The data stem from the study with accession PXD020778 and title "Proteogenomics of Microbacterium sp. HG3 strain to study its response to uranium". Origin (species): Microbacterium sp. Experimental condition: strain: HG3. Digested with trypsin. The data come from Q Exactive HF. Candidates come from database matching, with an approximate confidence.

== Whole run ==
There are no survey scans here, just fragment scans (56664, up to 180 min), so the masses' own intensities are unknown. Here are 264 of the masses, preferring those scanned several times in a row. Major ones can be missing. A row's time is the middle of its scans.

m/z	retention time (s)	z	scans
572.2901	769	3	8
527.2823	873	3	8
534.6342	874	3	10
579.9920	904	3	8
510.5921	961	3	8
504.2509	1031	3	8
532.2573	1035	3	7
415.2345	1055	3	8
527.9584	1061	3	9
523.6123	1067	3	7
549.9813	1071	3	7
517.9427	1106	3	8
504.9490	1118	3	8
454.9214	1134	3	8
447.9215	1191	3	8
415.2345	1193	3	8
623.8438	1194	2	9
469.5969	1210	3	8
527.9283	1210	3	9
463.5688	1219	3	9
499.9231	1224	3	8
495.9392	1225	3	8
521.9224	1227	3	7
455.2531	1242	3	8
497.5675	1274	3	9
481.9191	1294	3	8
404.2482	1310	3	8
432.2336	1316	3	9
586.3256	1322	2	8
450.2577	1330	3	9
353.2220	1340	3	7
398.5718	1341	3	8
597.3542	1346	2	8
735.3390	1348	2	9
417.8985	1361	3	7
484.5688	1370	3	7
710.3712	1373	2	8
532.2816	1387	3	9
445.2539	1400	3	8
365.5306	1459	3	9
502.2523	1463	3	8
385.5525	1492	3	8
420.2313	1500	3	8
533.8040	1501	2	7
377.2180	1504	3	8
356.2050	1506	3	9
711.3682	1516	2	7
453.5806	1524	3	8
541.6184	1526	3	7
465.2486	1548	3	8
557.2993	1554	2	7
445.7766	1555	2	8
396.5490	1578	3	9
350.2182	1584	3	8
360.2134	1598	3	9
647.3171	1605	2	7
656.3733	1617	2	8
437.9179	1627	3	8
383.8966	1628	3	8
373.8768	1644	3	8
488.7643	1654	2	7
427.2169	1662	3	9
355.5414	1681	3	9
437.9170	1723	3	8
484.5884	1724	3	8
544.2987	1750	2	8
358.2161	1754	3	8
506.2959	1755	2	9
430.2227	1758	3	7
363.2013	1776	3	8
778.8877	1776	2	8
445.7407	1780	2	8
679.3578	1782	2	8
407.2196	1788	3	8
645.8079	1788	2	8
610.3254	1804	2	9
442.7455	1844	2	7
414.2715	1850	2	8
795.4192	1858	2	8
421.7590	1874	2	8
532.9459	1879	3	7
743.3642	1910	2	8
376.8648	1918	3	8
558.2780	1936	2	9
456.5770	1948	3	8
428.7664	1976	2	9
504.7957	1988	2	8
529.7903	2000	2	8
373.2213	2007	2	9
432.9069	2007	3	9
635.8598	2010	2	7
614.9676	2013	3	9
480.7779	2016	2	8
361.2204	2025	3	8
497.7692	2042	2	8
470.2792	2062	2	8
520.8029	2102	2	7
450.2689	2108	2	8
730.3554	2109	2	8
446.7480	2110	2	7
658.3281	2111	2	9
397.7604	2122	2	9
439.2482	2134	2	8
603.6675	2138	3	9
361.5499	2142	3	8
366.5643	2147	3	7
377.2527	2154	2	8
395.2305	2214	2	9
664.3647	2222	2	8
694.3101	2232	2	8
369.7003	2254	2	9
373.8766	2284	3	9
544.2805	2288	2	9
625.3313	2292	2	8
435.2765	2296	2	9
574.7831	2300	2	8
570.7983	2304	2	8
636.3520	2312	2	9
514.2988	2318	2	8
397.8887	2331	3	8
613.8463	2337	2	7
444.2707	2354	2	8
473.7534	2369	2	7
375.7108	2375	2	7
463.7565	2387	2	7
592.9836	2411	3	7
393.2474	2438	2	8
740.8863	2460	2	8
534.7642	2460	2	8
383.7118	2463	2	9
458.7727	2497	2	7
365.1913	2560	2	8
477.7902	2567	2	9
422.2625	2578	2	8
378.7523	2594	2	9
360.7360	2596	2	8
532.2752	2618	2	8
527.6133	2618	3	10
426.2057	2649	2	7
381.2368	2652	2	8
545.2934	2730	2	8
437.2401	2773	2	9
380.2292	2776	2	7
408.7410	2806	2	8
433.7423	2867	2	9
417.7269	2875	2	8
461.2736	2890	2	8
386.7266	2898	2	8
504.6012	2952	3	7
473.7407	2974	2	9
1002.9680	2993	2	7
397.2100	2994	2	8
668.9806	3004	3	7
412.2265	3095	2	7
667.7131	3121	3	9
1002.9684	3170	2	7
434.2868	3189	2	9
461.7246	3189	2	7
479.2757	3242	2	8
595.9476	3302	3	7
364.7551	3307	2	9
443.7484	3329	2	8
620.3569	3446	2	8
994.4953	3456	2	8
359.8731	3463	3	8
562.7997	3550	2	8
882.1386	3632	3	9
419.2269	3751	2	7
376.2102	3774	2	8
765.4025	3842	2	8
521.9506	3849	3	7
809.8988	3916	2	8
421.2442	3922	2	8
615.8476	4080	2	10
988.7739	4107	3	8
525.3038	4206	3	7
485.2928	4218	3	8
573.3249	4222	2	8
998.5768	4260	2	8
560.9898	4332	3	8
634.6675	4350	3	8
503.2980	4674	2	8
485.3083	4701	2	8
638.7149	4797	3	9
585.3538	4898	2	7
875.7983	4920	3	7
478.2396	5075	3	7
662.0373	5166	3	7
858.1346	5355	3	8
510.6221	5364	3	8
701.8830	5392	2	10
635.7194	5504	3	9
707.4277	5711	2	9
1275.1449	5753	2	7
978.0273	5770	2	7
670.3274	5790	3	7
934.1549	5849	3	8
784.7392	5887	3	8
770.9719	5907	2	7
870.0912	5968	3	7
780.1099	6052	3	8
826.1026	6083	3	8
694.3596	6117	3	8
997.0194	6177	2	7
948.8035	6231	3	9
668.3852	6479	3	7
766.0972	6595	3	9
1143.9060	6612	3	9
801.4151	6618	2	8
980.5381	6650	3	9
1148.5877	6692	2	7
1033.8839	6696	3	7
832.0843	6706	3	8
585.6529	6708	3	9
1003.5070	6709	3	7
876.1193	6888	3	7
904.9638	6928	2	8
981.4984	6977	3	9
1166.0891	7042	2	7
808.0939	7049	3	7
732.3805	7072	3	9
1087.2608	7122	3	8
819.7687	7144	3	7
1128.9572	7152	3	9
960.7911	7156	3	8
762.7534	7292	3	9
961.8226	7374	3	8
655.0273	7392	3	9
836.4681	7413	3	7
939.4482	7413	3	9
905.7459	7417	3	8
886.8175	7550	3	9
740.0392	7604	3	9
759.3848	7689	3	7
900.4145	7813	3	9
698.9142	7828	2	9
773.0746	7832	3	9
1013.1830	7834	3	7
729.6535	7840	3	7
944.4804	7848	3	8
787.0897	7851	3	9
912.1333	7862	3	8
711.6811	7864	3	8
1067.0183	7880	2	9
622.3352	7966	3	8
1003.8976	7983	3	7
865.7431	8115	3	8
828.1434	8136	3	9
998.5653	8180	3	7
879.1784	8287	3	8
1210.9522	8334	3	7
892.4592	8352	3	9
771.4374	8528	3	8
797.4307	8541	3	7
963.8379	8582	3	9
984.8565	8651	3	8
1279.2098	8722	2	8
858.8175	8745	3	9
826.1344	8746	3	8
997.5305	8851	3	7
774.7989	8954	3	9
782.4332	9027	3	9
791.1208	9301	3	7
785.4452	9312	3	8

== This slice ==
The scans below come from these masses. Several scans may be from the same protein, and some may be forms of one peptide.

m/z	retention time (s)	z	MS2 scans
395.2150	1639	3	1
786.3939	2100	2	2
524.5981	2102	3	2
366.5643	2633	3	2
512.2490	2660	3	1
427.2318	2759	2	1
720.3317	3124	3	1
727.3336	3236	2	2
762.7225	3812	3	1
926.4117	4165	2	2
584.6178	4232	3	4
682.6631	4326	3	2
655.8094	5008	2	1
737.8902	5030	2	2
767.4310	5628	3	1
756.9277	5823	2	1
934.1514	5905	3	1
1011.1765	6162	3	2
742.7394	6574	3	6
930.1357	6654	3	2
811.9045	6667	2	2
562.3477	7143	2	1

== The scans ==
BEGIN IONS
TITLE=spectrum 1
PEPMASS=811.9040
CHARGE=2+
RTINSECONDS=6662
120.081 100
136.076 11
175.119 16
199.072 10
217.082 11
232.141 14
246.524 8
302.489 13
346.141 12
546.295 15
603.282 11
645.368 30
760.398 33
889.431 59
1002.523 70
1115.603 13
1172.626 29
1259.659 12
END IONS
Sequence: DTFSGLLEDVSGAVGR
Match confidence: secure
Labelled peaks: y1 at 175.119, y2 at 232.141, y6 at 546.295, y7 at 645.368, y8 at 760.398, y9 at 889.431, y10 at 1002.523, y11 at 1115.603, y12 at 1172.626, y13 at 1259.659, b2 at 217.082, b2-H2O at 199.072, b3-H2O at 346.141, b6-H2O at 603.282, immonium F at 120.081

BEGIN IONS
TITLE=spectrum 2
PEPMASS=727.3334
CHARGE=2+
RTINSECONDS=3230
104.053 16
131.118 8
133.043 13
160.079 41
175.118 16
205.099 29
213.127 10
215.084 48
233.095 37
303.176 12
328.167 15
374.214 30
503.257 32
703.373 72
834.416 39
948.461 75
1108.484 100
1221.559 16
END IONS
Sequence: MTIC[Carbamidomethyl]NMSIEAGAR
Match confidence: secure
From: 3-isopropylmalate dehydratase large subunit (leuC, A0ACD4B1P6, Microbacterium maritypicum)
Labelled peaks: y1 at 175.118, y3 at 303.176, y4 at 374.214, y5 at 503.257, y7 at 703.373, y8 at 834.416, y9 at 948.461, y10 at 1108.484, y11 at 1221.559, b2 at 233.095, b2-H2O at 215.084, b3-H2O at 328.167, a2 at 205.099, immonium M at 104.053, immonium C(cam) at 133.043

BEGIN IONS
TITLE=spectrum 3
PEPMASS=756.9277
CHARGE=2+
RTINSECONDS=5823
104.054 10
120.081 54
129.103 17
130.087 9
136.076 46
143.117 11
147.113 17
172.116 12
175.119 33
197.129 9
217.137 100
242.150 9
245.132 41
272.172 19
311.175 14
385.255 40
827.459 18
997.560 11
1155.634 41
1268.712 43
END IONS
Sequence: MIIGTGIDLVDIPR
Match confidence: secure
From: Holo-ACP synthase (NMQ05_04875, A0ACD4B969, Microbacterium maritypicum)
Labelled peaks: y1 at 175.119, y2 at 272.172, y3 at 385.255, y7 at 827.459, y9 at 997.560, y11 at 1155.634, y12 at 1268.712, b2 at 245.132, a2 at 217.137, immonium M at 104.054

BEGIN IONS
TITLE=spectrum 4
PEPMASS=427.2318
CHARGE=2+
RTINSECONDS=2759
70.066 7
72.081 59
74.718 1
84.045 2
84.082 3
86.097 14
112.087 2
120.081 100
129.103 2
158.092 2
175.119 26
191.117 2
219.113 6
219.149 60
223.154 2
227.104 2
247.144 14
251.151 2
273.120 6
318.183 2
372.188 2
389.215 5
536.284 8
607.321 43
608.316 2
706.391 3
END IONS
Sequence: FVAFVDR
Match confidence: secure
From: Cell division protein ZapE (zapE, A0ACD4BBT9, Microbacterium maritypicum)
Labelled peaks: y1 at 175.119, y3 at 389.215, y4 at 536.284, y5 at 607.321, y6 at 706.391, b2 at 247.144, b3 at 318.183, y1-NH3 at 158.092, y2-NH3 at 273.120, y3-NH3 at 372.188, a2 at 219.149, AF-CO internal at 191.117, AF internal at 219.113, immonium V at 72.081, immonium R-NH3 at 112.087, immonium F at 120.081

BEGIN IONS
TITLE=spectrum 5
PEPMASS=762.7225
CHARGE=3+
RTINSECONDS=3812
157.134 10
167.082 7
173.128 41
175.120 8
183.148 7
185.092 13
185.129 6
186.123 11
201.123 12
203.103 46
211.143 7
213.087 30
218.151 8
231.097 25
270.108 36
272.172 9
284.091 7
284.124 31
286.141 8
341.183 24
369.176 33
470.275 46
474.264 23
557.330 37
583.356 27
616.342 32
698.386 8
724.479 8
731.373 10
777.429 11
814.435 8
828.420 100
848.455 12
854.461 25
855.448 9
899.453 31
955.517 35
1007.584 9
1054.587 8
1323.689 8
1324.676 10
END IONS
Sequence: GLHEGVAIAFTYQAPDAAPTTR
Match confidence: probable
From: WYL domain-containing protein (PWF71_08440, A0AAJ5VEC6, Microbacterium maritypicum)
Labelled peaks: y1 at 175.120, y4 at 474.264, y6 at 616.342, y7 at 731.373, y8 at 828.420, y9 at 899.453, b8 at 777.429, b9 at 848.455, APD internal at 284.124, EGV internal at 286.141, AAPT internal at 341.183

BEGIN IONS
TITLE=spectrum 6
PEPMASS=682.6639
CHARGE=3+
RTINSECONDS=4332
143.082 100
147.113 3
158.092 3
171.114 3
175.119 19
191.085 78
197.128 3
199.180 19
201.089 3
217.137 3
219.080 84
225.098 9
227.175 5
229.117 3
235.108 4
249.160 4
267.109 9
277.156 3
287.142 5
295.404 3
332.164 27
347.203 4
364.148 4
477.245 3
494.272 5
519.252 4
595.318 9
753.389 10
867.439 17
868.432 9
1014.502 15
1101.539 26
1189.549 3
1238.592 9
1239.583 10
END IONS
Sequence: SMILYAEHSFNASTFTAR
Match confidence: secure
From: Citrate synthase (F6W70_01640, A0AAD3ZYN8, Microbacterium maritypicum)
Labelled peaks: y1 at 175.119, y3 at 347.203, y4 at 494.272, y5 at 595.318, y7 at 753.389, y8 at 867.439, y9 at 1014.502, y10 at 1101.539, y11 at 1238.592, b2 at 219.080, b3 at 332.164, y1-NH3 at 158.092, y4-NH3 at 477.245, a2 at 191.085, IL-CO internal at 199.180, AE internal at 201.089, HS internal at 225.098, IL internal at 227.175, YA internal at 235.108, LY-CO internal at 249.160, EH internal at 267.109, LY internal at 277.156, YAE internal at 364.148

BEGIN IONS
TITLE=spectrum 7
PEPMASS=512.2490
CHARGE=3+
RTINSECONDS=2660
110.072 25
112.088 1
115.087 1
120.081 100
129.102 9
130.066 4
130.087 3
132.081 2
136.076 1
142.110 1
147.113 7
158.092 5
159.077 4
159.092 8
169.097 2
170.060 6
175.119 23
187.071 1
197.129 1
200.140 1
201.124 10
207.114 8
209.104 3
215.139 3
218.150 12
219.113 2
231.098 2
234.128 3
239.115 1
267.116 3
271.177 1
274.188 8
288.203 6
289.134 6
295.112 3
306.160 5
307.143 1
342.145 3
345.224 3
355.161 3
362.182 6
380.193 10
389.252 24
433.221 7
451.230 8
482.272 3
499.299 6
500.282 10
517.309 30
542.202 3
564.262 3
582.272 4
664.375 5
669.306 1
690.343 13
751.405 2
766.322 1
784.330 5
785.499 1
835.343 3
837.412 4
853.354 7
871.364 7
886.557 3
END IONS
Sequence: EIHAMSDSFQTLR
Match confidence: secure
From: Cell division protein ZapE (zapE, A0ACD4BBT9, Microbacterium maritypicum)
Labelled peaks: y1 at 175.119, y2 at 288.203, y3 at 389.252, y4 at 517.309, y5 at 664.375, y6 at 751.405, b3 at 380.193, b4 at 451.230, b5 at 582.272, b6 at 669.306, b7 at 784.330, b8 at 871.364, y1-NH3 at 158.092, y2-NH3 at 271.177, y4-H2O at 499.299, y4-NH3 at 500.282, b3-H2O at 362.182, b4-H2O at 433.221, b5-H2O at 564.262, b7-H2O at 766.322, b8-H2O at 853.354, a2 at 215.139, HA internal at 209.104, immonium H at 110.072, immonium R-NH3 at 112.088, immonium F at 120.081

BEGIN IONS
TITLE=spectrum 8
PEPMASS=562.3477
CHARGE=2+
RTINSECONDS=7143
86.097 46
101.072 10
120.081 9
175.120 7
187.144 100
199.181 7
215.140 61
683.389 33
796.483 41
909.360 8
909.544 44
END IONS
Sequence: TLLLTLFFR
Match confidence: secure
From: DNA topoisomerase (ATP-hydrolyzing) (MLI01_19720, A0A4Y4BAE8, Microbacterium maritypicum)
Labelled peaks: y1 at 175.120, y5 at 683.389, y6 at 796.483, b2 at 215.140, a2 at 187.144, immonium L/I at 86.097, immonium F at 120.081

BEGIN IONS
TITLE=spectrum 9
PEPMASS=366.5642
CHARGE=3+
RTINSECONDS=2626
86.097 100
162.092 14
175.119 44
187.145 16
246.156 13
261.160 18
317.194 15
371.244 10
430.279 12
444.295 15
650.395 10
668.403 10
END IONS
Sequence: TLRLPSLAAR
Match confidence: secure
From: Holo-ACP synthase (NMQ05_04875, A0ACD4B969, Microbacterium maritypicum)
Labelled peaks: y1 at 175.119, y2 at 246.156, y3 at 317.194, y4 at 430.279, b3 at 371.244, b6-H2O at 650.395, a2 at 187.145, immonium L/I at 86.097

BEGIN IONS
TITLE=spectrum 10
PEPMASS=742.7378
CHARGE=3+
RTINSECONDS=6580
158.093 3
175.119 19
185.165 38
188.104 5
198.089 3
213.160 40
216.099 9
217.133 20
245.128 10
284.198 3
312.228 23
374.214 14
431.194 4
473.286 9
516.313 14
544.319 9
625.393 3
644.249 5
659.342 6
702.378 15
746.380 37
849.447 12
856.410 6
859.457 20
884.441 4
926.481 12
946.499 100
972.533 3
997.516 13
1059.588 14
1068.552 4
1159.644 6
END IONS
Sequence: VIVIAEEGDAAVLPFADEVIR
Match confidence: secure
Labelled peaks: y1 at 175.119, y4 at 516.313, y6 at 702.378, y7 at 849.447, y8 at 946.499, y9 at 1059.588, b2 at 213.160, b3 at 312.228, b6 at 625.393, b9 at 926.481, b10 at 997.516, b11 at 1068.552, y1-NH3 at 158.093, a2 at 185.165, PF-CO internal at 217.133, PF internal at 245.128, VIA internal at 284.198, PFAD internal at 431.194

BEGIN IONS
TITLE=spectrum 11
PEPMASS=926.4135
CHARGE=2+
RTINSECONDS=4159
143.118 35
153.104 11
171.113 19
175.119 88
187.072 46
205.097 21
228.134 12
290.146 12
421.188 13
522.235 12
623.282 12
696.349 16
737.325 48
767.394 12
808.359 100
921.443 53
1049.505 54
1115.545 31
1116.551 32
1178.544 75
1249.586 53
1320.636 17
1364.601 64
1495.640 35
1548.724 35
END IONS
Sequence: GLGEMDAEQLANTTMDR
Match confidence: secure
From: DNA topoisomerase (ATP-hydrolyzing) (MLI01_19720, A0A4Y4BAE8, Microbacterium maritypicum)
Labelled peaks: y1 at 175.119, y2 at 290.146, y3 at 421.188, y4 at 522.235, y5 at 623.282, y6 at 737.325, y7 at 808.359, y8 at 921.443, y9 at 1049.505, y10 at 1178.544, y11 at 1249.586, y12 at 1364.601, y13 at 1495.640, b2 at 171.113, b3 at 228.134, b2-H2O at 153.104, a2 at 143.118, GE internal at 187.072

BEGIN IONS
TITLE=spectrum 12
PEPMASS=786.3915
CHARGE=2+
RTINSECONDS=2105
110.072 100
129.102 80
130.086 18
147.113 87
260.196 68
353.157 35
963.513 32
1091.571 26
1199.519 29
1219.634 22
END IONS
Sequence: GGTHQQGFEQELLK
Match confidence: probable
From: DNA topoisomerase (ATP-hydrolyzing) (MLI01_19720, A0A4Y4BAE8, Microbacterium maritypicum)
Labelled peaks: y1 at 147.113, y2 at 260.196, y8 at 963.513, y9 at 1091.571, y10 at 1219.634, b4 at 353.157, b11 at 1199.519, y1-H2O at 129.102, y1-NH3 at 130.086, immonium H at 110.072

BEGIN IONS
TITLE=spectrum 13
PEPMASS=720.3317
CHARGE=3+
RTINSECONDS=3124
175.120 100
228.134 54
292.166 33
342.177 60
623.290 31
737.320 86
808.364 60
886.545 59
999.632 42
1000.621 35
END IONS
Relative to scan 11, the neutral mass is about 307.16 Da heavier. Recurring here: that scan's y1, y5, y6 and y7.
Sequence: YKGLGEM[Oxidation]DAEQLANTTMDR
Match confidence: probable
From: DNA topoisomerase (ATP-hydrolyzing) (MLI01_19720, A0A4Y4BAE8, Microbacterium maritypicum)
Labelled peaks: y1 at 175.120, y5 at 623.290, y6 at 737.320, y7 at 808.364, b2 at 292.166, GLG internal at 228.134

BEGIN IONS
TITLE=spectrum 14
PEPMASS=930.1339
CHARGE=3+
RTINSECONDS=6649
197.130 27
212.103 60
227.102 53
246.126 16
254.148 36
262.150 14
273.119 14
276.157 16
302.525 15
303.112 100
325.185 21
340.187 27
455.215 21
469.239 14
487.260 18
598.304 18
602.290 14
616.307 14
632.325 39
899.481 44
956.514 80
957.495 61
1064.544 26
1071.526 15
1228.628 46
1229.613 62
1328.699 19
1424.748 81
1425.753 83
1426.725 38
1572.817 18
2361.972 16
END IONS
Sequence: AAC[Carbamidomethyl]LTVDPELFFPVGNTGPAVDQIEK
Match confidence: probable
From: WhiB family transcriptional regulator (NMQ05_11225, A0ACD4B2B0, Microbacterium maritypicum)
Labelled peaks: y2 at 276.157, y5 at 632.325, y8 at 899.481, y9 at 956.514, y12 at 1228.628, y14 at 1424.748, b3 at 303.112, b6 at 616.307, b6-H2O at 598.304, PVG internal at 254.148, GNT internal at 273.119, GPAV internal at 325.185, PEL internal at 340.187, DPEL internal at 455.215, PVGNT internal at 469.239, PELF internal at 487.260, y14 13C at 1425.753

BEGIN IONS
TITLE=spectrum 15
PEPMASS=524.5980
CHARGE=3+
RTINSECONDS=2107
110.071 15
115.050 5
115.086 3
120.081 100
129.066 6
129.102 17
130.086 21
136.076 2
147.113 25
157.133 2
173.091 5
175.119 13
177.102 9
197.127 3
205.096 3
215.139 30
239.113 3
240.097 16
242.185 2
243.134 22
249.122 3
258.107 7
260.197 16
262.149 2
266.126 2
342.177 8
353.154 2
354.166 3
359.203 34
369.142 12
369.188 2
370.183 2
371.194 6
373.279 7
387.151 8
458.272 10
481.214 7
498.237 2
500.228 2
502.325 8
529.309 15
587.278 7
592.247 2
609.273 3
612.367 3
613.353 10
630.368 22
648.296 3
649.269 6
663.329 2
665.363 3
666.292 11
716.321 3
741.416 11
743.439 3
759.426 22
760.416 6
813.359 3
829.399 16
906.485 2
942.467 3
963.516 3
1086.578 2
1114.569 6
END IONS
Same neutral mass as scan 12, in a different charge state and at about the same time. Shared peaks include scan 12's b4, y1, y2 and y8.
Sequence: GGTHQQGFEQELLK
Match confidence: secure
From: DNA topoisomerase (ATP-hydrolyzing) (MLI01_19720, A0A4Y4BAE8, Microbacterium maritypicum)
Labelled peaks: y1 at 147.113, y2 at 260.197, y3 at 373.279, y4 at 502.325, y6 at 759.426, y7 at 906.485, y8 at 963.516, b2 at 115.050, b4 at 353.154, b5 at 481.214, b6 at 609.273, b7 at 666.292, b8 at 813.359, y1-H2O at 129.102, y1-NH3 at 130.086, y2-H2O at 242.185, y5-H2O at 612.367, y5-NH3 at 613.353, y6-H2O at 741.416, b6-NH3 at 592.247, b7-H2O at 648.296, b7-NH3 at 649.269, GF-CO internal at 177.102, GF internal at 205.096, TH internal at 239.113, EQ-H2O internal at 240.097, EQ internal at 258.107, HQ internal at 266.126, EQE-H2O internal at 369.142, QEL internal at 371.194, EQE internal at 387.151, immonium H at 110.071, immonium F at 120.081
Probable second peptide in the scan: LESERVDITAVPSR [z=3] - y1 at 175.119, b2 at 243.134, y2 at 262.149, y3 at 359.203, y4 at 458.272, y5 at 529.309, y7 at 743.439, b7 at 829.399, b10 at 1114.569

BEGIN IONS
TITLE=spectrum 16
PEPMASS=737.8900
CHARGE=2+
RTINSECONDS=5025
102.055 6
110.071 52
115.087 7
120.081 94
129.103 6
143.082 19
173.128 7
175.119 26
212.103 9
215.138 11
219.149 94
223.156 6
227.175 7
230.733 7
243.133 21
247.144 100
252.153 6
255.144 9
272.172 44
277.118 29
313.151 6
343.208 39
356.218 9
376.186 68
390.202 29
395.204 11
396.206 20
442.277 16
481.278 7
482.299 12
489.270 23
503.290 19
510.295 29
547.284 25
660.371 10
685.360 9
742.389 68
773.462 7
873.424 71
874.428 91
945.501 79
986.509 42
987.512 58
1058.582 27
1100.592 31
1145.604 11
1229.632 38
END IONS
Sequence: VFELLMGNEVAPR
Match confidence: secure
From: DNA topoisomerase (ATP-hydrolyzing) (MLI01_19720, A0A4Y4BAE8, Microbacterium maritypicum)
Labelled peaks: y1 at 175.119, y2 at 272.172, y3 at 343.208, y4 at 442.277, y6 at 685.360, y7 at 742.389, y8 at 873.424, y9 at 986.509, b2 at 247.144, b3 at 376.186, b4 at 489.270, y2-NH3 at 255.144, a2 at 219.149, EL-CO internal at 215.138, LL internal at 227.175, EL internal at 243.133, FE internal at 277.118, ELL internal at 356.218, FEL internal at 390.202, immonium E at 102.055, immonium F at 120.081
Probable second peptide in the scan: AASTSIGDLLGEVSR [z=2] - b2 at 143.082, y5 at 547.284, y6 at 660.371, y9 at 945.501, y10 at 1058.582

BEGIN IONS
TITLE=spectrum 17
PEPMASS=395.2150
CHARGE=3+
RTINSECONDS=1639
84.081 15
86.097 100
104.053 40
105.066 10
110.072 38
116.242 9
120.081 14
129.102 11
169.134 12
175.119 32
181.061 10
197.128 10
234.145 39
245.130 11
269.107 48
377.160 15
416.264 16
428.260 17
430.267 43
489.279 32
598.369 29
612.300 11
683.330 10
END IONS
Sequence: MHPFVAAPVSK
Match confidence: secure
From: TM0106 family RecB-like putative nuclease (NMQ05_03585, A0ACD4B821, Microbacterium maritypicum)
Labelled peaks: y2 at 234.145, y4 at 430.267, b2 at 269.107, b5 at 612.300, b6 at 683.330, y1-H2O at 129.102, PV-CO internal at 169.134, PV internal at 197.128, PF internal at 245.130, immonium K-NH3 at 84.081, immonium M at 104.053, immonium H at 110.072, immonium F at 120.081

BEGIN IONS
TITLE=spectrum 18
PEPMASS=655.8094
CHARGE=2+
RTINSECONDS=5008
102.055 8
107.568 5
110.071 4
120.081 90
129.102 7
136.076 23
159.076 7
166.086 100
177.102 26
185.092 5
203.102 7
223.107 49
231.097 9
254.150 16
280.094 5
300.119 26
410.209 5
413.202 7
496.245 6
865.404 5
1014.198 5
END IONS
Sequence: GTLSSPSDLTEGF
Match confidence: probable
From: 3-isopropylmalate dehydratase large subunit (leuC, A0ACD4B1P6, Microbacterium maritypicum)
Labelled peaks: y1 at 166.086, y2 at 223.107, y8 at 865.404, b2 at 159.076, b3-H2O at 254.150, SP internal at 185.092, TE-CO internal at 203.102, TE internal at 231.097, PSD internal at 300.119, PSDL internal at 413.202, immonium E at 102.055, immonium F at 120.081

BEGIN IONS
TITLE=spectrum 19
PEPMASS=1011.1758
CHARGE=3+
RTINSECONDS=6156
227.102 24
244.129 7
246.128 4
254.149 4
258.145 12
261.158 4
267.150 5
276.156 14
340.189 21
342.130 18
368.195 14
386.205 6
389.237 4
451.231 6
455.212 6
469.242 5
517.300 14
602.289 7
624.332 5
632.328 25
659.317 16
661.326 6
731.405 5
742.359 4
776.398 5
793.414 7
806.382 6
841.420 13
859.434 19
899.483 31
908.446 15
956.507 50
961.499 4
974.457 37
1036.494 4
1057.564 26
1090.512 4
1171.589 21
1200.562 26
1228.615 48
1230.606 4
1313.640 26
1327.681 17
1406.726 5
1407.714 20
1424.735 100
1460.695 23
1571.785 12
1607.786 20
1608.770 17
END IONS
Against scan 14, the neutral mass is about 243.13 Da heavier. The peaks in common include that scan's y2, y5, y8, y9, y12 and y14. Moved by the same mass: scan 14's b6 to 859.434 (b8 here).
Sequence: DKAAC[Carbamidomethyl]LTVDPELFFPVGNTGPAVDQIEK
Match confidence: secure
From: WhiB family transcriptional regulator (NMQ05_11225, A0ACD4B2B0, Microbacterium maritypicum)
Labelled peaks: y2 at 276.156, y3 at 389.237, y4 at 517.300, y5 at 632.328, y6 at 731.405, y8 at 899.483, y9 at 956.507, y10 at 1057.564, y11 at 1171.589, y12 at 1228.615, y13 at 1327.681, y14 at 1424.735, y15 at 1571.785, b2 at 244.129, b4 at 386.205, b6 at 659.317, b8 at 859.434, b9 at 974.457, b11 at 1200.562, b12 at 1313.640, b13 at 1460.695, b14 at 1607.786, y2-H2O at 258.145, y14-H2O at 1406.726, y14-NH3 at 1407.714, b2-NH3 at 227.102, b4-H2O at 368.195, b7-H2O at 742.359, b8-H2O at 841.420, PVG internal at 254.149, LF internal at 261.158, PEL internal at 340.189, DPE internal at 342.130, DPEL internal at 455.212, PVGNT internal at 469.242, PAVDQI internal at 624.332

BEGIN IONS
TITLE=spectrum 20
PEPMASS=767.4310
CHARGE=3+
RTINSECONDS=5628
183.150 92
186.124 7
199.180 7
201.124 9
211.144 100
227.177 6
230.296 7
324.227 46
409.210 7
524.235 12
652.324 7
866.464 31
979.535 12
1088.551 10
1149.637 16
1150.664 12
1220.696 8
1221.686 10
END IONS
Sequence: LPLIDDDGKLAGLITIKDFDK
Match confidence: uncertain
Not ruled out: LPLVDDEGKLAGLITIKDFDK - uncertain
More than one peptide fits the precursor and some of the fragments.
Labelled peaks under the best match: y3 at 409.210, y4 at 524.235, y5 at 652.324, y7 at 866.464, y8 at 979.535, y10 at 1149.637, y11 at 1220.696, b2 at 211.144, b3 at 324.227, a2 at 183.150, GK internal at 186.124, LI-CO internal at 199.180, LI internal at 227.177

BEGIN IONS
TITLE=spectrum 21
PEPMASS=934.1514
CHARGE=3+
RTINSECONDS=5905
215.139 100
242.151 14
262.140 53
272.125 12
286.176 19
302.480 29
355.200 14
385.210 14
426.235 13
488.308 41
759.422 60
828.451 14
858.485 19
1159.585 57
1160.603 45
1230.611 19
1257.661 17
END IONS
Sequence: TLASAVVDSKGEVLAEAGEDVGDVLIDK
Match confidence: probable
Labelled peaks: y2 at 262.140, y4 at 488.308, y7 at 759.422, y8 at 858.485, y11 at 1159.585, y12 at 1230.611, b2 at 215.139, b3 at 286.176, b13 at 1257.661, b4-H2O at 355.200, b5-H2O at 426.235, AEA internal at 272.125, AVVD internal at 385.210

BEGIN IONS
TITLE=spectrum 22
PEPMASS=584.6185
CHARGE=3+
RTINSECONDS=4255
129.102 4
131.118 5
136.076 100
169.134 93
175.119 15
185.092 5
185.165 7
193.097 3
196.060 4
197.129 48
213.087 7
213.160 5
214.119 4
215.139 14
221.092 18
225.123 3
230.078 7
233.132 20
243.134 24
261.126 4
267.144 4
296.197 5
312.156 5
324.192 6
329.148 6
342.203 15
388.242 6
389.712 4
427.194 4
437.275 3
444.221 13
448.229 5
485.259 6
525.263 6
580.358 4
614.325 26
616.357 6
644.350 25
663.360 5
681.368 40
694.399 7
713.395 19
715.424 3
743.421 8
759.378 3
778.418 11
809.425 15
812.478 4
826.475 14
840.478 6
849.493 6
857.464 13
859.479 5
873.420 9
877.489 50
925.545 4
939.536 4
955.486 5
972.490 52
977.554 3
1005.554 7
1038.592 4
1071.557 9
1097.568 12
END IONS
Sequence: none found

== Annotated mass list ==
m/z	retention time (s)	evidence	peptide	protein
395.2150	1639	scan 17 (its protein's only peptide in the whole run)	MHPFVAAPVSK	TM0106 family RecB-like putative nuclease (A0ACD4B821) (rests on one peptide)
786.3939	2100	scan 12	GGTHQQGFEQELLK	DNA topoisomerase (ATP-hydrolyzing) (A0A4Y4BAE8)
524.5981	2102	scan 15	GGTHQQGFEQELLK	DNA topoisomerase (ATP-hydrolyzing) (A0A4Y4BAE8)
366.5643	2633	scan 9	TLRLPSLAAR	Holo-ACP synthase (A0ACD4B969)
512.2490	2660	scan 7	EIHAMSDSFQTLR	zapE
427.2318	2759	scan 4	FVAFVDR	zapE
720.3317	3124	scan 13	YKGLGEM[Oxidation]DAEQLANTTMDR	DNA topoisomerase (ATP-hydrolyzing) (A0A4Y4BAE8)
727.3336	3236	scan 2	MTIC[Carbamidomethyl]NMSIEAGAR	leuC
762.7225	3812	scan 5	GLHEGVAIAFTYQAPDAAPTTR	WYL domain-containing protein (A0AAJ5VEC6)
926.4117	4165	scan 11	GLGEMDAEQLANTTMDR	DNA topoisomerase (ATP-hydrolyzing) (A0A4Y4BAE8)
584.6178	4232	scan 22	unknown	-
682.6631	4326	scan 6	SMILYAEHSFNASTFTAR	Citrate synthase (A0AAD3ZYN8)
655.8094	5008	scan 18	GTLSSPSDLTEGF	leuC
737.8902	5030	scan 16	VFELLMGNEVAPR	DNA topoisomerase (ATP-hydrolyzing) (A0A4Y4BAE8)
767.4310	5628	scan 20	LPLIDDDGKLAGLITIKDFDK (only a guess)	-
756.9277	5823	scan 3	MIIGTGIDLVDIPR	Holo-ACP synthase (A0ACD4B969)
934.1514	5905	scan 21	TLASAVVDSKGEVLAEAGEDVGDVLIDK	-
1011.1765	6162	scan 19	DKAAC[Carbamidomethyl]LTVDPELFFPVGNTGPAVDQIEK	WhiB family transcriptional regulator (A0ACD4B2B0)
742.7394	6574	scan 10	VIVIAEEGDAAVLPFADEVIR	-
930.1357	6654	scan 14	AAC[Carbamidomethyl]LTVDPELFFPVGNTGPAVDQIEK	WhiB family transcriptional regulator (A0ACD4B2B0)
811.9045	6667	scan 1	DTFSGLLEDVSGAVGR	-
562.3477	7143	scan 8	TLLLTLFFR	DNA topoisomerase (ATP-hydrolyzing) (A0A4Y4BAE8)

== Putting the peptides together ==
- Scans 2 and 18: 2 peptides of 3-isopropylmalate dehydratase large subunit (leuC, A0ACD4B1P6, Microbacterium maritypicum). These scans cover residues 229-241 and 469-481 of its 481 residues.
- Scans 3 and 9: 2 peptides of Holo-ACP synthase (NMQ05_04875, A0ACD4B969, Microbacterium maritypicum). These scans cover residues 1-14 and 36-45 of its 119 residues.
- Scans 4 and 7: 2 peptides of Cell division protein ZapE (zapE, A0ACD4BBT9, Microbacterium maritypicum). These scans cover residues 198-210 and 293-299 of its 345 residues.
- Scans 8, 11, 12, 13, 15 and 16: 5 peptides of DNA topoisomerase (ATP-hydrolyzing) (MLI01_19720, A0A4Y4BAE8, Microbacterium maritypicum). These scans cover residues 334-347, 568-576, 639-657 and 676-688 of its 706 residues.
- Scans 14 and 19: 2 peptides of WhiB family transcriptional regulator (NMQ05_11225, A0ACD4B2B0, Microbacterium maritypicum). These scans cover residues 5-32 of its 82 residues.